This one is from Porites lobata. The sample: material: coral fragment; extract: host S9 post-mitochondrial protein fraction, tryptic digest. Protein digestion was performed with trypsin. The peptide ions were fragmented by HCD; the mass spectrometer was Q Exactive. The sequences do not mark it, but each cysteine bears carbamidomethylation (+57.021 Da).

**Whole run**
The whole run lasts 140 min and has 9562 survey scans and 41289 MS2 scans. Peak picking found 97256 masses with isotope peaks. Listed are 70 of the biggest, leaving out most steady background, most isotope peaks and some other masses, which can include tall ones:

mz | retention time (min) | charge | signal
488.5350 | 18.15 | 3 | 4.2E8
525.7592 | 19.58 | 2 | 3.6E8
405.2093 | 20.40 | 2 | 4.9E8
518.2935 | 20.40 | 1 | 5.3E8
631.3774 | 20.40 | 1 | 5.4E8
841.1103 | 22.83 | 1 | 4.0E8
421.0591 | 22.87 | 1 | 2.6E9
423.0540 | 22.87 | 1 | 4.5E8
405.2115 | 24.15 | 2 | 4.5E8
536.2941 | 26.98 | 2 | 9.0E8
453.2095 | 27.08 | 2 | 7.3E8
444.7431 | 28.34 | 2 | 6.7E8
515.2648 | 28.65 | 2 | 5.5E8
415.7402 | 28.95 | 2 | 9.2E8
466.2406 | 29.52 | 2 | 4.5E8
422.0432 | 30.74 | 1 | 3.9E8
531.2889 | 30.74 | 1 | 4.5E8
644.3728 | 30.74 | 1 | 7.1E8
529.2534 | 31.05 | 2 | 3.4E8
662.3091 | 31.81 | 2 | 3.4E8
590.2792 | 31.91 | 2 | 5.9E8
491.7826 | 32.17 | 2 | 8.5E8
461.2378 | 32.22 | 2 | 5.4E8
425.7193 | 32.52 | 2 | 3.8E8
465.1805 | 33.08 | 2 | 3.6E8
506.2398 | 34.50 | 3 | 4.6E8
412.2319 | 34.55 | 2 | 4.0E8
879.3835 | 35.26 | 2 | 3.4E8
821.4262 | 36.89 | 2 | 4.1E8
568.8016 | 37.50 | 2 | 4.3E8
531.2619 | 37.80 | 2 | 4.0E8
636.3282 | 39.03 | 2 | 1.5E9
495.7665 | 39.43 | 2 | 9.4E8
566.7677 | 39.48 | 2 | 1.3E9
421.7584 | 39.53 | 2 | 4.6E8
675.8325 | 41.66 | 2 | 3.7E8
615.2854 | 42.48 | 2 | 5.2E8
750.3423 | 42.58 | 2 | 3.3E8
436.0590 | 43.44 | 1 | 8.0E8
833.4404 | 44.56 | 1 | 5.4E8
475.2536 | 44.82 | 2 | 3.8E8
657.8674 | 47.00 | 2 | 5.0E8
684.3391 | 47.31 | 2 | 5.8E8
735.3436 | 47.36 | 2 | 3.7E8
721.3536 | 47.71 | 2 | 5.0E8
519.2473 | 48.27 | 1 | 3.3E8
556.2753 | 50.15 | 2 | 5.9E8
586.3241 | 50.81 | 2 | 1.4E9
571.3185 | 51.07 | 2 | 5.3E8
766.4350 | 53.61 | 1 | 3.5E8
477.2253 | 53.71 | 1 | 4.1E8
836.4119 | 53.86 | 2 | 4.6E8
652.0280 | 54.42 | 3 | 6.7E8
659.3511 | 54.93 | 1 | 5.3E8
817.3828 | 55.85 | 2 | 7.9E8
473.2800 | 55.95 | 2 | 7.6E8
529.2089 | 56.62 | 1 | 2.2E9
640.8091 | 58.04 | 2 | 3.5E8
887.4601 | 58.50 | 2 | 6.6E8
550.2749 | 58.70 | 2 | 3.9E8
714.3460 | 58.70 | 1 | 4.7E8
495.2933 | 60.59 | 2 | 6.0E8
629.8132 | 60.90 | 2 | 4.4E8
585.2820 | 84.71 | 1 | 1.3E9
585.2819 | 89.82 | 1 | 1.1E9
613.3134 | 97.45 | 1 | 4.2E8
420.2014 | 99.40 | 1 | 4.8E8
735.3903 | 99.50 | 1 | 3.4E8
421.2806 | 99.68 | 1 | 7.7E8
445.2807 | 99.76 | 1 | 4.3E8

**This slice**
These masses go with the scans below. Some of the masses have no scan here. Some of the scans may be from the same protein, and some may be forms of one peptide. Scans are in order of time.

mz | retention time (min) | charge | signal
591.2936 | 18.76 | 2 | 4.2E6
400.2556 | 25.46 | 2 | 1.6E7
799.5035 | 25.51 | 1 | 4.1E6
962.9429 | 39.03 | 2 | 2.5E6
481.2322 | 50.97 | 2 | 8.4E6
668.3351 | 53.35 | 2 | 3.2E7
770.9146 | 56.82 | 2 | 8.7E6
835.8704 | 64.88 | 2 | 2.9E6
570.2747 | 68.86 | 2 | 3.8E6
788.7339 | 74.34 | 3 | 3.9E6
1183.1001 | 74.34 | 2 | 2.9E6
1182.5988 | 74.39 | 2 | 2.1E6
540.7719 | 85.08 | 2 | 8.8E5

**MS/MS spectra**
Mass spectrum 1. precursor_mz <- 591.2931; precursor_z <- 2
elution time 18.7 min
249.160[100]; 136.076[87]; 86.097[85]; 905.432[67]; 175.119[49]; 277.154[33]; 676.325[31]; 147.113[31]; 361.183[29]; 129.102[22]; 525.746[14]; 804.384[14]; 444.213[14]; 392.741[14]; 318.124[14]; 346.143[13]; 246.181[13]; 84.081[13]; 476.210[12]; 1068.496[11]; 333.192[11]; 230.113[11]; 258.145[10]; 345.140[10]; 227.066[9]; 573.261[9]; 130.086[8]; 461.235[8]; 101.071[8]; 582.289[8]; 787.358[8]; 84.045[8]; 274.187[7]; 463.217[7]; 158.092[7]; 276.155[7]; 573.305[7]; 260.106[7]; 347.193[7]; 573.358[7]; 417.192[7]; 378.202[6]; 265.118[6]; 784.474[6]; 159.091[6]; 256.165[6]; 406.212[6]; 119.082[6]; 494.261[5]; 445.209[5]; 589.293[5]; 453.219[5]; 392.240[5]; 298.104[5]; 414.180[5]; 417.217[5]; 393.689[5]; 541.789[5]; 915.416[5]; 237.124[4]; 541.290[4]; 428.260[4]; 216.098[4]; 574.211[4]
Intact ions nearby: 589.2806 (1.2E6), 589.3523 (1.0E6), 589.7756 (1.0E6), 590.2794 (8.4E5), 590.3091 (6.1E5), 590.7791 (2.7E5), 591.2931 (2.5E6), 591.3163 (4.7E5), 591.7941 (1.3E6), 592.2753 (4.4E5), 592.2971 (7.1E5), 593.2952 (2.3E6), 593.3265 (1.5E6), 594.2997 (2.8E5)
Proposed peptide: IYTQSQNAEK
Reliability: firm, 99%
Protein: Ig-like domain-containing protein (PLOB_00023307, A0ABN8RQP8)
Marked peaks:
y1: 147.113
y2: 276.155
y3: 347.193
y4: 461.235
y5: 589.293
y6: 676.325
y7: 804.384
y8: 905.432
y8²⁺: 453.219
y9: 1068.496
b2: 277.154
b3: 378.202
y1-H2O: 129.102
y1-NH3: 130.086
y2-H2O: 258.145
y4-NH3: 444.213
y7-NH3: 787.358
y7-H2O²⁺: 393.689
y9-H2O²⁺: 525.746
a2: 249.160
precursor-H2O²⁺: 582.289
int. QS: 216.098
int. TQ: 230.113
int. YT-CO: 237.124
int. YT: 265.118
imm E-H2O: 84.045
imm K-NH3: 84.081
imm L/I: 86.097
imm Q: 101.071
imm Y: 136.076

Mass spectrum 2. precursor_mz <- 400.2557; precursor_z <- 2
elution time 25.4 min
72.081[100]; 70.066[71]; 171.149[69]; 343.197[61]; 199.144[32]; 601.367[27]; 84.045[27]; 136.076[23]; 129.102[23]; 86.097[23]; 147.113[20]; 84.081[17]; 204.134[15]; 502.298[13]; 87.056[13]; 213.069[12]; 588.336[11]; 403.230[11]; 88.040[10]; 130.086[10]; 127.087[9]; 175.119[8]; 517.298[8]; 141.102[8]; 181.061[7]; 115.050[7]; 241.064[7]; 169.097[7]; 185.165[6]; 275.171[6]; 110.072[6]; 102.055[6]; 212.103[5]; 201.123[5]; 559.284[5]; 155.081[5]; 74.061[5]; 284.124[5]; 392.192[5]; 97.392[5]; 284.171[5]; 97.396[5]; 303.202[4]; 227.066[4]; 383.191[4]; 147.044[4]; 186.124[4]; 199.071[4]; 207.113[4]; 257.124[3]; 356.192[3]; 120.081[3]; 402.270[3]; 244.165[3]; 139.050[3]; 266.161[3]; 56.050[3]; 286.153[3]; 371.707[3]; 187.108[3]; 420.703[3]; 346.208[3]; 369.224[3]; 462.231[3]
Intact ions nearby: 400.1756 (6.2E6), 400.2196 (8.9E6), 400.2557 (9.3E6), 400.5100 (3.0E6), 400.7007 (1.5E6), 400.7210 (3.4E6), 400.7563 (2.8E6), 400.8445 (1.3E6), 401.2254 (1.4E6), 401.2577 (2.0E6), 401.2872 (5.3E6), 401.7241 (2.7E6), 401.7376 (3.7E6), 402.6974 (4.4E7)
Proposed peptide: VVVVGAGAK
Reliability: good, 95%
Protein: FAD-binding PCMH-type domain-containing protein (PLOB_00018904, A0ABN8NJF4)
Marked peaks:
y1: 147.113
y3: 275.171
y4: 346.208
y5: 403.230
y6: 502.298
y7: 601.367
b2: 199.144
y1-H2O: 129.102
y1-NH3: 130.086
y2-NH3: 201.123
a2: 171.149
int. GAGA: 257.124
imm V: 72.081
imm K-NH3: 84.081

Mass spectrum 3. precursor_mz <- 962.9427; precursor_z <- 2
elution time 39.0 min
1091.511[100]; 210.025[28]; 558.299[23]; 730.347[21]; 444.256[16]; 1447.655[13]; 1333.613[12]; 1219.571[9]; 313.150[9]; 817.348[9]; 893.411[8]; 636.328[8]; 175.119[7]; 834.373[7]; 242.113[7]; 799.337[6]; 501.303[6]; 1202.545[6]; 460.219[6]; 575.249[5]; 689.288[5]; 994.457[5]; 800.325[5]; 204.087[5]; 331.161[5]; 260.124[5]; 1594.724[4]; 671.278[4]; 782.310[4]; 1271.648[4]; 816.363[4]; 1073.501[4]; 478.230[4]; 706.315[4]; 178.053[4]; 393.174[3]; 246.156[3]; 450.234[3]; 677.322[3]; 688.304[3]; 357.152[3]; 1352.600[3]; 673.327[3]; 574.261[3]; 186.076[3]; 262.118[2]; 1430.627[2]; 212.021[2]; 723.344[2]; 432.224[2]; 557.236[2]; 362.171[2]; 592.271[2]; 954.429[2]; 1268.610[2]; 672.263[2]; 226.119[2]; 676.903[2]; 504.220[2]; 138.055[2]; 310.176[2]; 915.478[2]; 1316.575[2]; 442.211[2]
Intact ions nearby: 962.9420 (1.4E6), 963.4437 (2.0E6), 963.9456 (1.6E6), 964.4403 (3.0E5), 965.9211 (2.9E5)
Proposed peptide: TGTAFNNQPTYGDNPTAR
Reliability: firm, 99%
Protein: Uncharacterized protein (PLOB_00027799, A0ABN8NS30)
Marked peaks:
y1: 175.119
y2: 246.156
y4: 444.256
y5: 558.299
y6: 673.327
y7: 730.347
y8: 893.411
y9: 994.457
y10: 1091.511
y11: 1219.571
y12: 1333.613
y13: 1447.655
y14: 1594.724
b3: 260.124
b4: 331.161
b5: 478.230
b6: 592.271
b7: 706.315
b8: 834.373
y10-H2O: 1073.501
y11-NH3: 1202.545
y12-NH3: 1316.575
y13-NH3: 1430.627
b3-H2O: 242.113
b4-H2O: 313.150
b5-H2O: 460.219
b6-H2O: 574.261
b6-NH3: 575.249
b7-H2O: 688.304
b7-NH3: 689.288
b8-H2O: 816.363
b8-NH3: 817.348
a5: 450.234
precursor-NH3²⁺: 954.429
int. QP: 226.119
int. FN: 262.118
int. NNQ: 357.152
int. PTY: 362.171
int. FNNQ: 504.220

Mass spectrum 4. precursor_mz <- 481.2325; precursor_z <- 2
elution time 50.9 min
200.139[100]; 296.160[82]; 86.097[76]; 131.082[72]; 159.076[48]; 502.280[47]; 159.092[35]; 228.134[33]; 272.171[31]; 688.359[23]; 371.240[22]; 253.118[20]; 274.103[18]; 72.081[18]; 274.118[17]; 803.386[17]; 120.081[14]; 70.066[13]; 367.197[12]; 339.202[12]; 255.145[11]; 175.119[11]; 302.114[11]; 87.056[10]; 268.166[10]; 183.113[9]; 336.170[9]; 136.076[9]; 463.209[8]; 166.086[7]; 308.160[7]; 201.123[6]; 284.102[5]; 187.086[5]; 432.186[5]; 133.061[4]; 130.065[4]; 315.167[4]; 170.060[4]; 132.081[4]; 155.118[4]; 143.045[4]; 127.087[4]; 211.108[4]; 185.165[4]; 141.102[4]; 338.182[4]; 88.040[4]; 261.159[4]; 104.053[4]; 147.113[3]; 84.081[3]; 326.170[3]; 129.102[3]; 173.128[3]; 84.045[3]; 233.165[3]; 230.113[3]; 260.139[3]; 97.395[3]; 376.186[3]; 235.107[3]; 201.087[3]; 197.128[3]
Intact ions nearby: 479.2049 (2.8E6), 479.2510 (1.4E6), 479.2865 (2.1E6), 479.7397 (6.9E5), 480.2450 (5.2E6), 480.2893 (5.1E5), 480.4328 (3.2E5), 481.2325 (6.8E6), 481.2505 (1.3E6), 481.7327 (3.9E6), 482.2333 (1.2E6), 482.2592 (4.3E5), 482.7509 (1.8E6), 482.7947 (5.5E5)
Proposed peptide: SADWMVPR
Reliability: firm, 99%
Protein: FAD-binding PCMH-type domain-containing protein (PLOB_00018904, A0ABN8NJF4)
Marked peaks:
y1: 175.119
y2: 272.171
y3: 371.240
y4: 502.280
y5: 688.359
y6: 803.386
b2: 159.076
b3: 274.103
y2-NH3: 255.145
y5-NH3²⁺: 336.170
a2: 131.082
int. VP: 197.128
int. DW-CO: 274.118
int. DW: 302.114
imm P: 70.066
imm V: 72.081
imm D: 88.040
imm M: 104.053
imm W: 159.092

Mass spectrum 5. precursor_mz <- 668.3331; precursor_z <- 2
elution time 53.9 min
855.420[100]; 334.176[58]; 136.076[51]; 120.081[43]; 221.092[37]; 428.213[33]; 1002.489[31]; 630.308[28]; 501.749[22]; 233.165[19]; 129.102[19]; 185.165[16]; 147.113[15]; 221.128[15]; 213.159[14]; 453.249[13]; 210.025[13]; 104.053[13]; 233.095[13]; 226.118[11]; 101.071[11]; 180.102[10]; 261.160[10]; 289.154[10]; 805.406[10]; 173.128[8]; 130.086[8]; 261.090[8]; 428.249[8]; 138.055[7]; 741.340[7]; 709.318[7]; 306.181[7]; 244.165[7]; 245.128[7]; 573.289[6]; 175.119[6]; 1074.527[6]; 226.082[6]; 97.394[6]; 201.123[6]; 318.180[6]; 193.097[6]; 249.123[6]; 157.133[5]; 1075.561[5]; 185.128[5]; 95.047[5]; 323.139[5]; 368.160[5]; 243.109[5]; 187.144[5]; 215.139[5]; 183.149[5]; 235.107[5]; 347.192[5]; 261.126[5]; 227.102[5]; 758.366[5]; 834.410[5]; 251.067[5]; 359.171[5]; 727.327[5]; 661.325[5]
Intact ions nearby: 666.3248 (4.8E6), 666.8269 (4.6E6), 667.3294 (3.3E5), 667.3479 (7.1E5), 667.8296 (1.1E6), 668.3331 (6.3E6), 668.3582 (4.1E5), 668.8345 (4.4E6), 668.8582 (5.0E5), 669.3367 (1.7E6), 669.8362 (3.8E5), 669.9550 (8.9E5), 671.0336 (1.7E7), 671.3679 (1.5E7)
Proposed peptide: YGIFPQGPEAEK
Reliability: firm, 99%
Protein: FAD-binding PCMH-type domain-containing protein (PLOB_00018904, A0ABN8NJF4)
Marked peaks:
y1: 147.113
y3: 347.192
y5: 573.289
y6: 630.308
y7: 758.366
y8: 855.420
y8²⁺: 428.213
y9: 1002.489
y9²⁺: 501.749
b2: 221.092
b3: 334.176
y1-H2O: 129.102
y1-NH3: 130.086
y7-NH3: 741.340
a2: 193.097
a3: 306.181
int. PQ: 226.118
int. PE: 227.102
int. IF-CO: 233.165
int. FP: 245.128
int. IF: 261.160
int. GIF: 318.180
imm Q: 101.071
imm F: 120.081
imm Y: 136.076

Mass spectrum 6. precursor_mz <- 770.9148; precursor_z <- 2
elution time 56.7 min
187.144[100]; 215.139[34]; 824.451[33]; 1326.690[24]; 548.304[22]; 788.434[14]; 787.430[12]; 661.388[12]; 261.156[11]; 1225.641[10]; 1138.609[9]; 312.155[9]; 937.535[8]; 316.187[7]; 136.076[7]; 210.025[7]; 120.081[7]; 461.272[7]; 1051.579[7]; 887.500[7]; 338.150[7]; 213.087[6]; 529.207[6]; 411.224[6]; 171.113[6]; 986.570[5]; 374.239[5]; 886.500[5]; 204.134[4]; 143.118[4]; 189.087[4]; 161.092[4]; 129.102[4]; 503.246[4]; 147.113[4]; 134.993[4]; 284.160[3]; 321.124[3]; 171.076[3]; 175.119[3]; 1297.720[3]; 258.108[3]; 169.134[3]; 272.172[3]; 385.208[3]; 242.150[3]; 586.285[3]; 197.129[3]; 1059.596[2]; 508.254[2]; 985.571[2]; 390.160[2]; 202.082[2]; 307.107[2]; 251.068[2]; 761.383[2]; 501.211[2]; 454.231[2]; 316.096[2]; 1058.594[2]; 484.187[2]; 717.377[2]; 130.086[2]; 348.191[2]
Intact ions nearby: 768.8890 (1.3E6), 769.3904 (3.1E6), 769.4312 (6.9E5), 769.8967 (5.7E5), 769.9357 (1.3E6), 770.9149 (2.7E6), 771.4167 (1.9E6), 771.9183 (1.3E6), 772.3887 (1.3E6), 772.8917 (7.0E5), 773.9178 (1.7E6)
Proposed peptide: TITSSNIYISSLGGK
Reliability: firm, 99%
Protein: FAD-binding PCMH-type domain-containing protein (PLOB_00018904, A0ABN8NJF4)
Marked peaks:
y1: 147.113
y2: 204.134
y3: 261.156
y4: 374.239
y5: 461.272
y6: 548.304
y7: 661.388
y8: 824.451
y9: 937.535
y10: 1051.579
y11: 1138.609
y12: 1225.641
y13: 1326.690
b2: 215.139
b3: 316.187
b7: 717.377
y1-H2O: 129.102
y1-NH3: 130.086
b2-H2O: 197.129
b4-H2O: 385.208
b6-H2O: 586.285
a2: 187.144
int. LG-CO: 143.118
int. TS-CO: 161.092
int. TS-H2O: 171.076
int. LG: 171.113
int. TS: 189.087
int. SN: 202.082
int. TSSN: 390.160
imm Y: 136.076

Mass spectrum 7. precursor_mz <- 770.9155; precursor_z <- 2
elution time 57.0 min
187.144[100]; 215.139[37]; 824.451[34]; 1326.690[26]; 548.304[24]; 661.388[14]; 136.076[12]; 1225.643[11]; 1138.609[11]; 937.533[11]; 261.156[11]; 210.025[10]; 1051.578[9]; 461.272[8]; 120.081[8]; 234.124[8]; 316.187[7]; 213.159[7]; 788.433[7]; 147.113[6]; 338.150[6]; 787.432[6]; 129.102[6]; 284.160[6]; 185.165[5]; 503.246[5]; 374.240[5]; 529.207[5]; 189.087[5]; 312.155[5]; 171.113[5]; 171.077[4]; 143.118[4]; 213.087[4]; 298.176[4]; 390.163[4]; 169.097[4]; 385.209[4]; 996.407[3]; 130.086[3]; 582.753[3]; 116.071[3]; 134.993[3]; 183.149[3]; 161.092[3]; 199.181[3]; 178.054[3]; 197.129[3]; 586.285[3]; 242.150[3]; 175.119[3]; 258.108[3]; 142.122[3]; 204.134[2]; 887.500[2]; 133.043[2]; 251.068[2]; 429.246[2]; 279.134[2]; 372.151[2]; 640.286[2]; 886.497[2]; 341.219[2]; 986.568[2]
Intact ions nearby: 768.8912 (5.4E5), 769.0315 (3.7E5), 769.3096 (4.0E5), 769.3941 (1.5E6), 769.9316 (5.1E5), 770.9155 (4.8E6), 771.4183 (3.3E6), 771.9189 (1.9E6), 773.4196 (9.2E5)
The same precursor as scan 6 and at about the same time. Shared peaks include that scan's y6, y7, y8, y9, y10, y11, y12 and y13.
Proposed peptide: TITSSNIYISSLGGK
Reliability: firm, 99%
Protein: FAD-binding PCMH-type domain-containing protein (PLOB_00018904, A0ABN8NJF4)
Marked peaks:
y1: 147.113
y2: 204.134
y3: 261.156
y4: 374.240
y5: 461.272
y6: 548.304
y7: 661.388
y8: 824.451
y9: 937.533
y10: 1051.578
y11: 1138.609
y12: 1225.643
y13: 1326.690
b2: 215.139
b3: 316.187
y1-H2O: 129.102
y1-NH3: 130.086
b2-H2O: 197.129
b3-H2O: 298.176
b4-H2O: 385.209
b6-H2O: 586.285
a2: 187.144
int. LG-CO: 143.118
int. TS-CO: 161.092
int. TS-H2O: 171.077
int. LG: 171.113
int. TS: 189.087
int. TSSN: 390.163
imm Y: 136.076

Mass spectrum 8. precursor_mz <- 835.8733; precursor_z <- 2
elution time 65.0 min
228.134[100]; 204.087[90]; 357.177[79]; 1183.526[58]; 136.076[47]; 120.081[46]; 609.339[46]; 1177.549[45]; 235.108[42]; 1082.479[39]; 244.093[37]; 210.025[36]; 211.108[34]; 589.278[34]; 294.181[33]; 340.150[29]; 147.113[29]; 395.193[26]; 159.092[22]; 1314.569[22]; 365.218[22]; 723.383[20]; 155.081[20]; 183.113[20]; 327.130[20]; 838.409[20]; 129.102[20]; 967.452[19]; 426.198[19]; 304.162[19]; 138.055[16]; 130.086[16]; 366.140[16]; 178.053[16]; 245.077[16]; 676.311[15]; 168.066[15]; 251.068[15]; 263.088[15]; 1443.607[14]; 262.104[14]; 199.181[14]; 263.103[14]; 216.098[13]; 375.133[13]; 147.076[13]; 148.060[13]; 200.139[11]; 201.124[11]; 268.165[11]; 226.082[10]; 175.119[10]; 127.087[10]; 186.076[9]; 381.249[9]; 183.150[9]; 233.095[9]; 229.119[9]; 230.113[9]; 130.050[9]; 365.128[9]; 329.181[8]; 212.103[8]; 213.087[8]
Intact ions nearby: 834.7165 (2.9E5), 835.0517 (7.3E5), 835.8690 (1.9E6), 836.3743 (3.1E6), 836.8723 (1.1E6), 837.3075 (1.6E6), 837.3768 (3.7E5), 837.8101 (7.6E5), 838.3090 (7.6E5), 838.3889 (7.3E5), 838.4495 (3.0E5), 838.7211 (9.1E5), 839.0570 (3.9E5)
Proposed peptide: LNEMTDEDNPFAFK
Reliability: firm, 99%
Protein: FAD-binding PCMH-type domain-containing protein (PLOB_00018904, A0ABN8NJF4)
Marked peaks:
y1: 147.113
y2: 294.181
y3: 365.218
y5: 609.339
y6: 723.383
y7: 838.409
y8: 967.452
y9: 1082.479
y10: 1183.526
y11: 1314.569
y12: 1443.607
b2: 228.134
b3: 357.177
y1-H2O: 129.102
y1-NH3: 130.086
b2-NH3: 211.108
b3-NH3: 340.150
a2: 200.139
a3: 329.181
int. NP: 212.103
int. NE-CO: 216.098
int. NE-H2O: 226.082
int. MT: 233.095
int. NE: 244.093
int. DE: 245.077
int. DNP: 327.130
int. NEM: 375.133
imm F: 120.081

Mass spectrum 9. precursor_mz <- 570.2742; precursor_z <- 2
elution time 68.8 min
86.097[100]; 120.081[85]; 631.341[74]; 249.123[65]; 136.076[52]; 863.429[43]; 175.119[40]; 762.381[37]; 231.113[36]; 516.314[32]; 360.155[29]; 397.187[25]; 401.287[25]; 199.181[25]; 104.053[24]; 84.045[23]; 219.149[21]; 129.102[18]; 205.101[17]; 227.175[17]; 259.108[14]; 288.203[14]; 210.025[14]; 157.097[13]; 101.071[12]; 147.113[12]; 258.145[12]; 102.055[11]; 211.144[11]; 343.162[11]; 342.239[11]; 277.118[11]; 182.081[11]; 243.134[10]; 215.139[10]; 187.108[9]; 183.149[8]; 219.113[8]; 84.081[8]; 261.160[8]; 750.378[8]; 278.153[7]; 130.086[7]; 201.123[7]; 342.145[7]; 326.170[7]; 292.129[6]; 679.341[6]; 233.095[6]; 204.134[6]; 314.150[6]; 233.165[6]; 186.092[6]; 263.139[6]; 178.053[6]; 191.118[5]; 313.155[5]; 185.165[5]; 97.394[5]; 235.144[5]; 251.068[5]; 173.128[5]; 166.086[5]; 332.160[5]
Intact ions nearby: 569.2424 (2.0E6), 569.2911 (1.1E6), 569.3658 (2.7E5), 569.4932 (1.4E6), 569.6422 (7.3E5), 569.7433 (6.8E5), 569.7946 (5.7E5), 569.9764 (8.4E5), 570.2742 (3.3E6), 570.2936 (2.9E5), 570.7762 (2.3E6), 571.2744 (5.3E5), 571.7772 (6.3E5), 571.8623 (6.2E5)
Proposed peptide: EFTMDDLIR
Reliability: firm, 99%
Protein: Branched-chain-amino-acid aminotransferase (PLOB_00014717, A0ABN8R654)
Marked peaks:
y1: 175.119
y2: 288.203
y3: 401.287
y4: 516.314
y5: 631.341
y6: 762.381
y7: 863.429
b2: 277.118
b2-H2O: 259.108
b3-H2O: 360.155
a1: 102.055
a2: 249.123
int. LI-CO: 199.181
int. TM-CO: 205.101
int. LI: 227.175
int. TM: 233.095
imm E-H2O: 84.045
imm L/I: 86.097
imm M: 104.053
imm F: 120.081

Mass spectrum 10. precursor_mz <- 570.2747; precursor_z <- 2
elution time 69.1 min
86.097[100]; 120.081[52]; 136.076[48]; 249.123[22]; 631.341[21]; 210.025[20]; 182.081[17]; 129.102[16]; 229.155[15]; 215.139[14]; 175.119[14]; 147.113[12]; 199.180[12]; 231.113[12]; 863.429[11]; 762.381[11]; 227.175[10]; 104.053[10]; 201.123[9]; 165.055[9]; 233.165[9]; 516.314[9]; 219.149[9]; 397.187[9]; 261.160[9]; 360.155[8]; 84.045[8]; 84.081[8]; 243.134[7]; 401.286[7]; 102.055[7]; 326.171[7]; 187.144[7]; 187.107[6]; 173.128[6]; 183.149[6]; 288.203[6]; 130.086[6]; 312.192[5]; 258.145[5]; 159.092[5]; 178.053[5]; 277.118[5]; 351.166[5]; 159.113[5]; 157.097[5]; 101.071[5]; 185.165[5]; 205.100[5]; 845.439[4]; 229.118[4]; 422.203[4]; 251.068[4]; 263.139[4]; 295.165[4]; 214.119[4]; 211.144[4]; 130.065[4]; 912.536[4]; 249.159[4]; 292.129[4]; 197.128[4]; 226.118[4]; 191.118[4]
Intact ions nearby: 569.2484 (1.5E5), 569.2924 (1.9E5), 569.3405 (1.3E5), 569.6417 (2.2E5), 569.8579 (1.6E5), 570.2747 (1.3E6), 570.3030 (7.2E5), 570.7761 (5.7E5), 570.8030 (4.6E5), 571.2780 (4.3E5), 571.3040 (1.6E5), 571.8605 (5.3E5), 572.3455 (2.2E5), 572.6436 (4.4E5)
The same precursor as scan 9 and at about the same time. Shared peaks include scan 9's b2, y1, y2, y3, y4, y5, y6 and y7.
Proposed peptide: EFTMDDLIR
Reliability: firm, 99%
Protein: Branched-chain-amino-acid aminotransferase (PLOB_00014717, A0ABN8R654)
Marked peaks:
y1: 175.119
y2: 288.203
y3: 401.286
y4: 516.314
y5: 631.341
y6: 762.381
y7: 863.429
b2: 277.118
b3-H2O: 360.155
a1: 102.055
a2: 249.123
int. LI-CO: 199.180
int. DL-CO: 201.123
int. LI: 227.175
int. DL: 229.118
imm E-H2O: 84.045
imm L/I: 86.097
imm M: 104.053
imm F: 120.081

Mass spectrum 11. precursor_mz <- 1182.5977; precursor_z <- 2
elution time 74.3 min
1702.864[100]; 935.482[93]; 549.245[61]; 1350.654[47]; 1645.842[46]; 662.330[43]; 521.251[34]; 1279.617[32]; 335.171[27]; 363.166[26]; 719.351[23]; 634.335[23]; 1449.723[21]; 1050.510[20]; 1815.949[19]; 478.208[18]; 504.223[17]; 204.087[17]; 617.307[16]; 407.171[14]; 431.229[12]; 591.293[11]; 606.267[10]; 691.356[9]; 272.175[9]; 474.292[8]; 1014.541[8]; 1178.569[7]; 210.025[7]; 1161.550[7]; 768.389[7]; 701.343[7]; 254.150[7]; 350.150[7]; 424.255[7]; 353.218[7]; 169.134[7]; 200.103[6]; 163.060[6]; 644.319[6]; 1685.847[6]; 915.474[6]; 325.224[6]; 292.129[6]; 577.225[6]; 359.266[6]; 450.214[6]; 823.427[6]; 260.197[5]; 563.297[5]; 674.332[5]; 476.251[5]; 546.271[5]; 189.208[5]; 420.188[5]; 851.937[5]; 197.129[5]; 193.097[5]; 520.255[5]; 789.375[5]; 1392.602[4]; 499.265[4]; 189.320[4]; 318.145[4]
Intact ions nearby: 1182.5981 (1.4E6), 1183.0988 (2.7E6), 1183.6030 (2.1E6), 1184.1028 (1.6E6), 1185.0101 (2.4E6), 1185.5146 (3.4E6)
Proposed peptide: AAGYWIGPVVATQDPNSYDVIK
Reliability: firm, 99%
Protein: FAD-binding PCMH-type domain-containing protein (PLOB_00018904, A0ABN8NJF4)
Marked peaks:
y2: 260.197
y3: 359.266
y4: 474.292
y8: 935.482
y9: 1050.510
y10: 1178.569
y11: 1279.617
y12: 1350.654
y13: 1449.723
y15: 1645.842
y15²⁺: 823.427
y16: 1702.864
y16²⁺: 851.937
y17: 1815.949
b3: 200.103
b4: 363.166
b5: 549.245
b6: 662.330
b7: 719.351
b9: 915.474
b10: 1014.541
y10-NH3: 1161.550
y16-NH3: 1685.847
b6-H2O: 644.319
b7-H2O: 701.343
a4: 335.171
a5: 521.251
a6: 634.335
a7: 691.356
int. PV-CO: 169.134
int. PV: 197.129
int. GPV: 254.150
int. AGY: 292.129
int. YW: 350.150
int. GPVV: 353.218
int. GYW: 407.171
int. AGYW: 478.208
int. GYWI: 520.255
int. PNSYD: 577.225

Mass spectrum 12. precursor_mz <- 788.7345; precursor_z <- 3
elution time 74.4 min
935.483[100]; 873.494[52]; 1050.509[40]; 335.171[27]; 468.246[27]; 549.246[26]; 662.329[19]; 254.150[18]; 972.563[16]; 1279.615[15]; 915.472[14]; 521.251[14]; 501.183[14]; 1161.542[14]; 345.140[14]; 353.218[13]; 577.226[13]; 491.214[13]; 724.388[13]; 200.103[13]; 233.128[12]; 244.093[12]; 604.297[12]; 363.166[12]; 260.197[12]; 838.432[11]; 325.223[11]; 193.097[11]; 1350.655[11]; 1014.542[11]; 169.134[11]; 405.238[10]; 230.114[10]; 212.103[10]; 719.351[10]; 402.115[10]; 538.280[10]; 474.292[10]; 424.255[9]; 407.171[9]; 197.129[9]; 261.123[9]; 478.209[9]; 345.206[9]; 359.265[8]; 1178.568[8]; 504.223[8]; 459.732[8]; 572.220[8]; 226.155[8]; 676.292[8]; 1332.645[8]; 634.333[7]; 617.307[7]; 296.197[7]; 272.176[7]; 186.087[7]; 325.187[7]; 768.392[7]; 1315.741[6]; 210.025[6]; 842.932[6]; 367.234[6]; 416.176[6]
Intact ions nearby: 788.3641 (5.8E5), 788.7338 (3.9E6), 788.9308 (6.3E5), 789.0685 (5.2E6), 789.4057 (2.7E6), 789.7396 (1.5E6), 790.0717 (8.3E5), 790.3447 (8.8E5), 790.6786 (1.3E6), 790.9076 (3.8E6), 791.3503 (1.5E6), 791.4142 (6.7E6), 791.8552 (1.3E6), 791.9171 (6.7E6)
Same neutral mass as scan 11, in a different charge state and at about the same time. Recurring here: that scan's y2, y3, y4, y8, y9, y10, y11 and y12.
Proposed peptide: AAGYWIGPVVATQDPNSYDVIK
Reliability: firm, 99%
Protein: FAD-binding PCMH-type domain-containing protein (PLOB_00018904, A0ABN8NJF4)
Marked peaks:
y2: 260.197
y3: 359.265
y4: 474.292
y6: 724.388
y7: 838.432
y8: 935.483
y8²⁺: 468.246
y9: 1050.509
y10: 1178.568
y11: 1279.615
y12: 1350.655
b3: 200.103
b4: 363.166
b5: 549.246
b6: 662.329
b7: 719.351
b9: 915.472
b10: 1014.542
y8-NH3²⁺: 459.732
y10-NH3: 1161.542
y12-H2O: 1332.645
y16-H2O²⁺: 842.932
a4: 335.171
a5: 521.251
a6: 634.333
int. PV-CO: 169.134
int. PV: 197.129
int. PN: 212.103
int. TQ: 230.114
int. QD: 244.093
int. GPV: 254.150
int. PVV: 296.197
int. TQD: 345.140
int. GPVV: 353.218
int. IGPV: 367.234
int. GYW: 407.171
int. ATQD: 416.176
int. AGYW: 478.209
int. PNSYD: 577.226
int. PNSYDV: 676.292

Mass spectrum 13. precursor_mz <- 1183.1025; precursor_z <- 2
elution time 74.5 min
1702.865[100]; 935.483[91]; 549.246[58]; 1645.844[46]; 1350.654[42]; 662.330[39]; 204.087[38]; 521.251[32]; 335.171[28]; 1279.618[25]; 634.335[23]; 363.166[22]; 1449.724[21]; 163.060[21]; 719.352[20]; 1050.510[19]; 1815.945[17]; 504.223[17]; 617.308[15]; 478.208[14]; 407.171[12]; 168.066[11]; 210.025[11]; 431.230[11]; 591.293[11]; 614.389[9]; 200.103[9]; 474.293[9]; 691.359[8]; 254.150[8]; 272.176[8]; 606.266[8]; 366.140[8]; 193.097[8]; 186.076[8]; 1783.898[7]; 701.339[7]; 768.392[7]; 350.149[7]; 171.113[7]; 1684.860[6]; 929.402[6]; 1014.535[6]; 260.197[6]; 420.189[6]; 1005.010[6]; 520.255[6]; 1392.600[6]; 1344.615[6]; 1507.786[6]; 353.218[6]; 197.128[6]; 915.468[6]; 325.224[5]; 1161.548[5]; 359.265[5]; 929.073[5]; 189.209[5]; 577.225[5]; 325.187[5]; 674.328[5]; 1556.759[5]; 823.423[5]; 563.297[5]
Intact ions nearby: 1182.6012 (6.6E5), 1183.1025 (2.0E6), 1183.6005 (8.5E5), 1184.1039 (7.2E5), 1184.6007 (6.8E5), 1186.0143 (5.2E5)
Proposed peptide: AAGYWIGPVVATQDPNSYDVIK as its M+1 isotope
Reliability: firm, 99%
Protein: FAD-binding PCMH-type domain-containing protein (PLOB_00018904, A0ABN8NJF4)
Marked peaks:
y2: 260.197
y3: 359.265
y4: 474.293
y8: 935.483
y9: 1050.510
y11: 1279.618
y12: 1350.654
y13: 1449.724
y15: 1645.844
y15²⁺: 823.423
y16: 1702.865
y17: 1815.945
b3: 200.103
b4: 363.166
b5: 549.246
b6: 662.330
b7: 719.352
b9: 915.468
b10: 1014.535
y10-NH3: 1161.548
y16-H2O: 1684.860
b7-H2O: 701.339
a4: 335.171
a5: 521.251
a6: 634.335
a7: 691.359
int. IG: 171.113
int. PV: 197.128
int. GPV: 254.150
int. YW: 350.149
int. GPVV: 353.218
int. GYW: 407.171
int. AGYW: 478.208
int. GYWI: 520.255
int. PNSYD: 577.225

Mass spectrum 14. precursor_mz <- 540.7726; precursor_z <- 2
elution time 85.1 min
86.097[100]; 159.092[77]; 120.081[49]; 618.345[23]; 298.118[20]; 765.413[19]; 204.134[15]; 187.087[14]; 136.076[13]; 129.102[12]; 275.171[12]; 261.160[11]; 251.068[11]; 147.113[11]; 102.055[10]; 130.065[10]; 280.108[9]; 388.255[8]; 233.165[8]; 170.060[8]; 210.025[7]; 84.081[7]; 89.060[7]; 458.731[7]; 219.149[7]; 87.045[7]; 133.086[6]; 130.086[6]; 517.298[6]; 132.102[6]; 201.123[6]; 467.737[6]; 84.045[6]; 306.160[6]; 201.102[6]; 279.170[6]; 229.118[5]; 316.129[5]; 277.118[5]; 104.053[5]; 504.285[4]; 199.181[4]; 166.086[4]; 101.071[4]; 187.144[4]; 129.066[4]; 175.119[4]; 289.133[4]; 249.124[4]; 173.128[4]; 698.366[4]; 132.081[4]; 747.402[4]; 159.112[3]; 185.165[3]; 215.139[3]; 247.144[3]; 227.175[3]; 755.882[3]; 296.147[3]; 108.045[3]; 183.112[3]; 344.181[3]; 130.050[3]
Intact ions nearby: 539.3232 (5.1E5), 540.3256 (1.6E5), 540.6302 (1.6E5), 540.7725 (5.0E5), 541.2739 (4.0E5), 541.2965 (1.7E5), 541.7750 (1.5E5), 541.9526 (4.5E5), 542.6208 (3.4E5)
Proposed peptide: [+42.0106]-SWFTELAGK
Reliability: firm, 99%
Protein: Golgin-84 (PLOB_00020643, A0ABN8NPB7)
Marked peaks:
y1: 147.113
y2: 204.134
y3: 275.171
y4: 388.255
y5: 517.298
y6: 618.345
y7: 765.413
b1: 130.050
b2: 316.129
y1-H2O: 129.102
y1-NH3: 130.086
y7-H2O: 747.402
y8-NH3²⁺: 467.737
b2-H2O: 298.118
a1: 102.055
int. AG-CO: 101.071
int. AG: 129.066
int. FT: 249.124
int. TEL: 344.181
imm E-H2O: 84.045
imm K-NH3: 84.081
imm L/I: 86.097
imm F: 120.081
imm W: 159.092

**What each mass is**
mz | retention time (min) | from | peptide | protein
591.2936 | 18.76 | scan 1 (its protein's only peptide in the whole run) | IYTQSQNAEK | Ig-like domain-containing protein (A0ABN8RQP8) (rests on one peptide)
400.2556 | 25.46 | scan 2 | VVVVGAGAK | FAD-binding PCMH-type domain-containing protein (A0ABN8NJF4)
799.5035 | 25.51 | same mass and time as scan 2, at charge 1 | VVVVGAGAK | FAD-binding PCMH-type domain-containing protein (A0ABN8NJF4)
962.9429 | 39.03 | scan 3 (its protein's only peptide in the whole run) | TGTAFNNQPTYGDNPTAR | Uncharacterized protein (A0ABN8NS30) (rests on one peptide)
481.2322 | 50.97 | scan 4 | SADWMVPR | FAD-binding PCMH-type domain-containing protein (A0ABN8NJF4)
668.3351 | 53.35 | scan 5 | YGIFPQGPEAEK | FAD-binding PCMH-type domain-containing protein (A0ABN8NJF4)
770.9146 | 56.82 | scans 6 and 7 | TITSSNIYISSLGGK | FAD-binding PCMH-type domain-containing protein (A0ABN8NJF4)
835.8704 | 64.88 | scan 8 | LNEMTDEDNPFAFK | FAD-binding PCMH-type domain-containing protein (A0ABN8NJF4)
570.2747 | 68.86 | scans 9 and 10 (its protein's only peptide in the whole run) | EFTMDDLIR | Branched-chain-amino-acid aminotransferase (A0ABN8R654) (rests on one peptide)
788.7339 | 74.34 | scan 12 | AAGYWIGPVVATQDPNSYDVIK | FAD-binding PCMH-type domain-containing protein (A0ABN8NJF4)
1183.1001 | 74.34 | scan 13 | AAGYWIGPVVATQDPNSYDVIK as its M+1 isotope | FAD-binding PCMH-type domain-containing protein (A0ABN8NJF4)
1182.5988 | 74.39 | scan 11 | AAGYWIGPVVATQDPNSYDVIK | FAD-binding PCMH-type domain-containing protein (A0ABN8NJF4)
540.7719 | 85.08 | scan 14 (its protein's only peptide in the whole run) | [+42.0106]-SWFTELAGK | Golgin-84 (A0ABN8NPB7) (rests on one peptide)

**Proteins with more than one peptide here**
- Scans 2, 4, 5, 6, 7, 8, 11, 12 and 13: 6 peptides of FAD-binding PCMH-type domain-containing protein (PLOB_00018904, A0ABN8NJF4). These scans cover residues 103-111, 298-305, 340-390 and 403-414 of its 443 residues.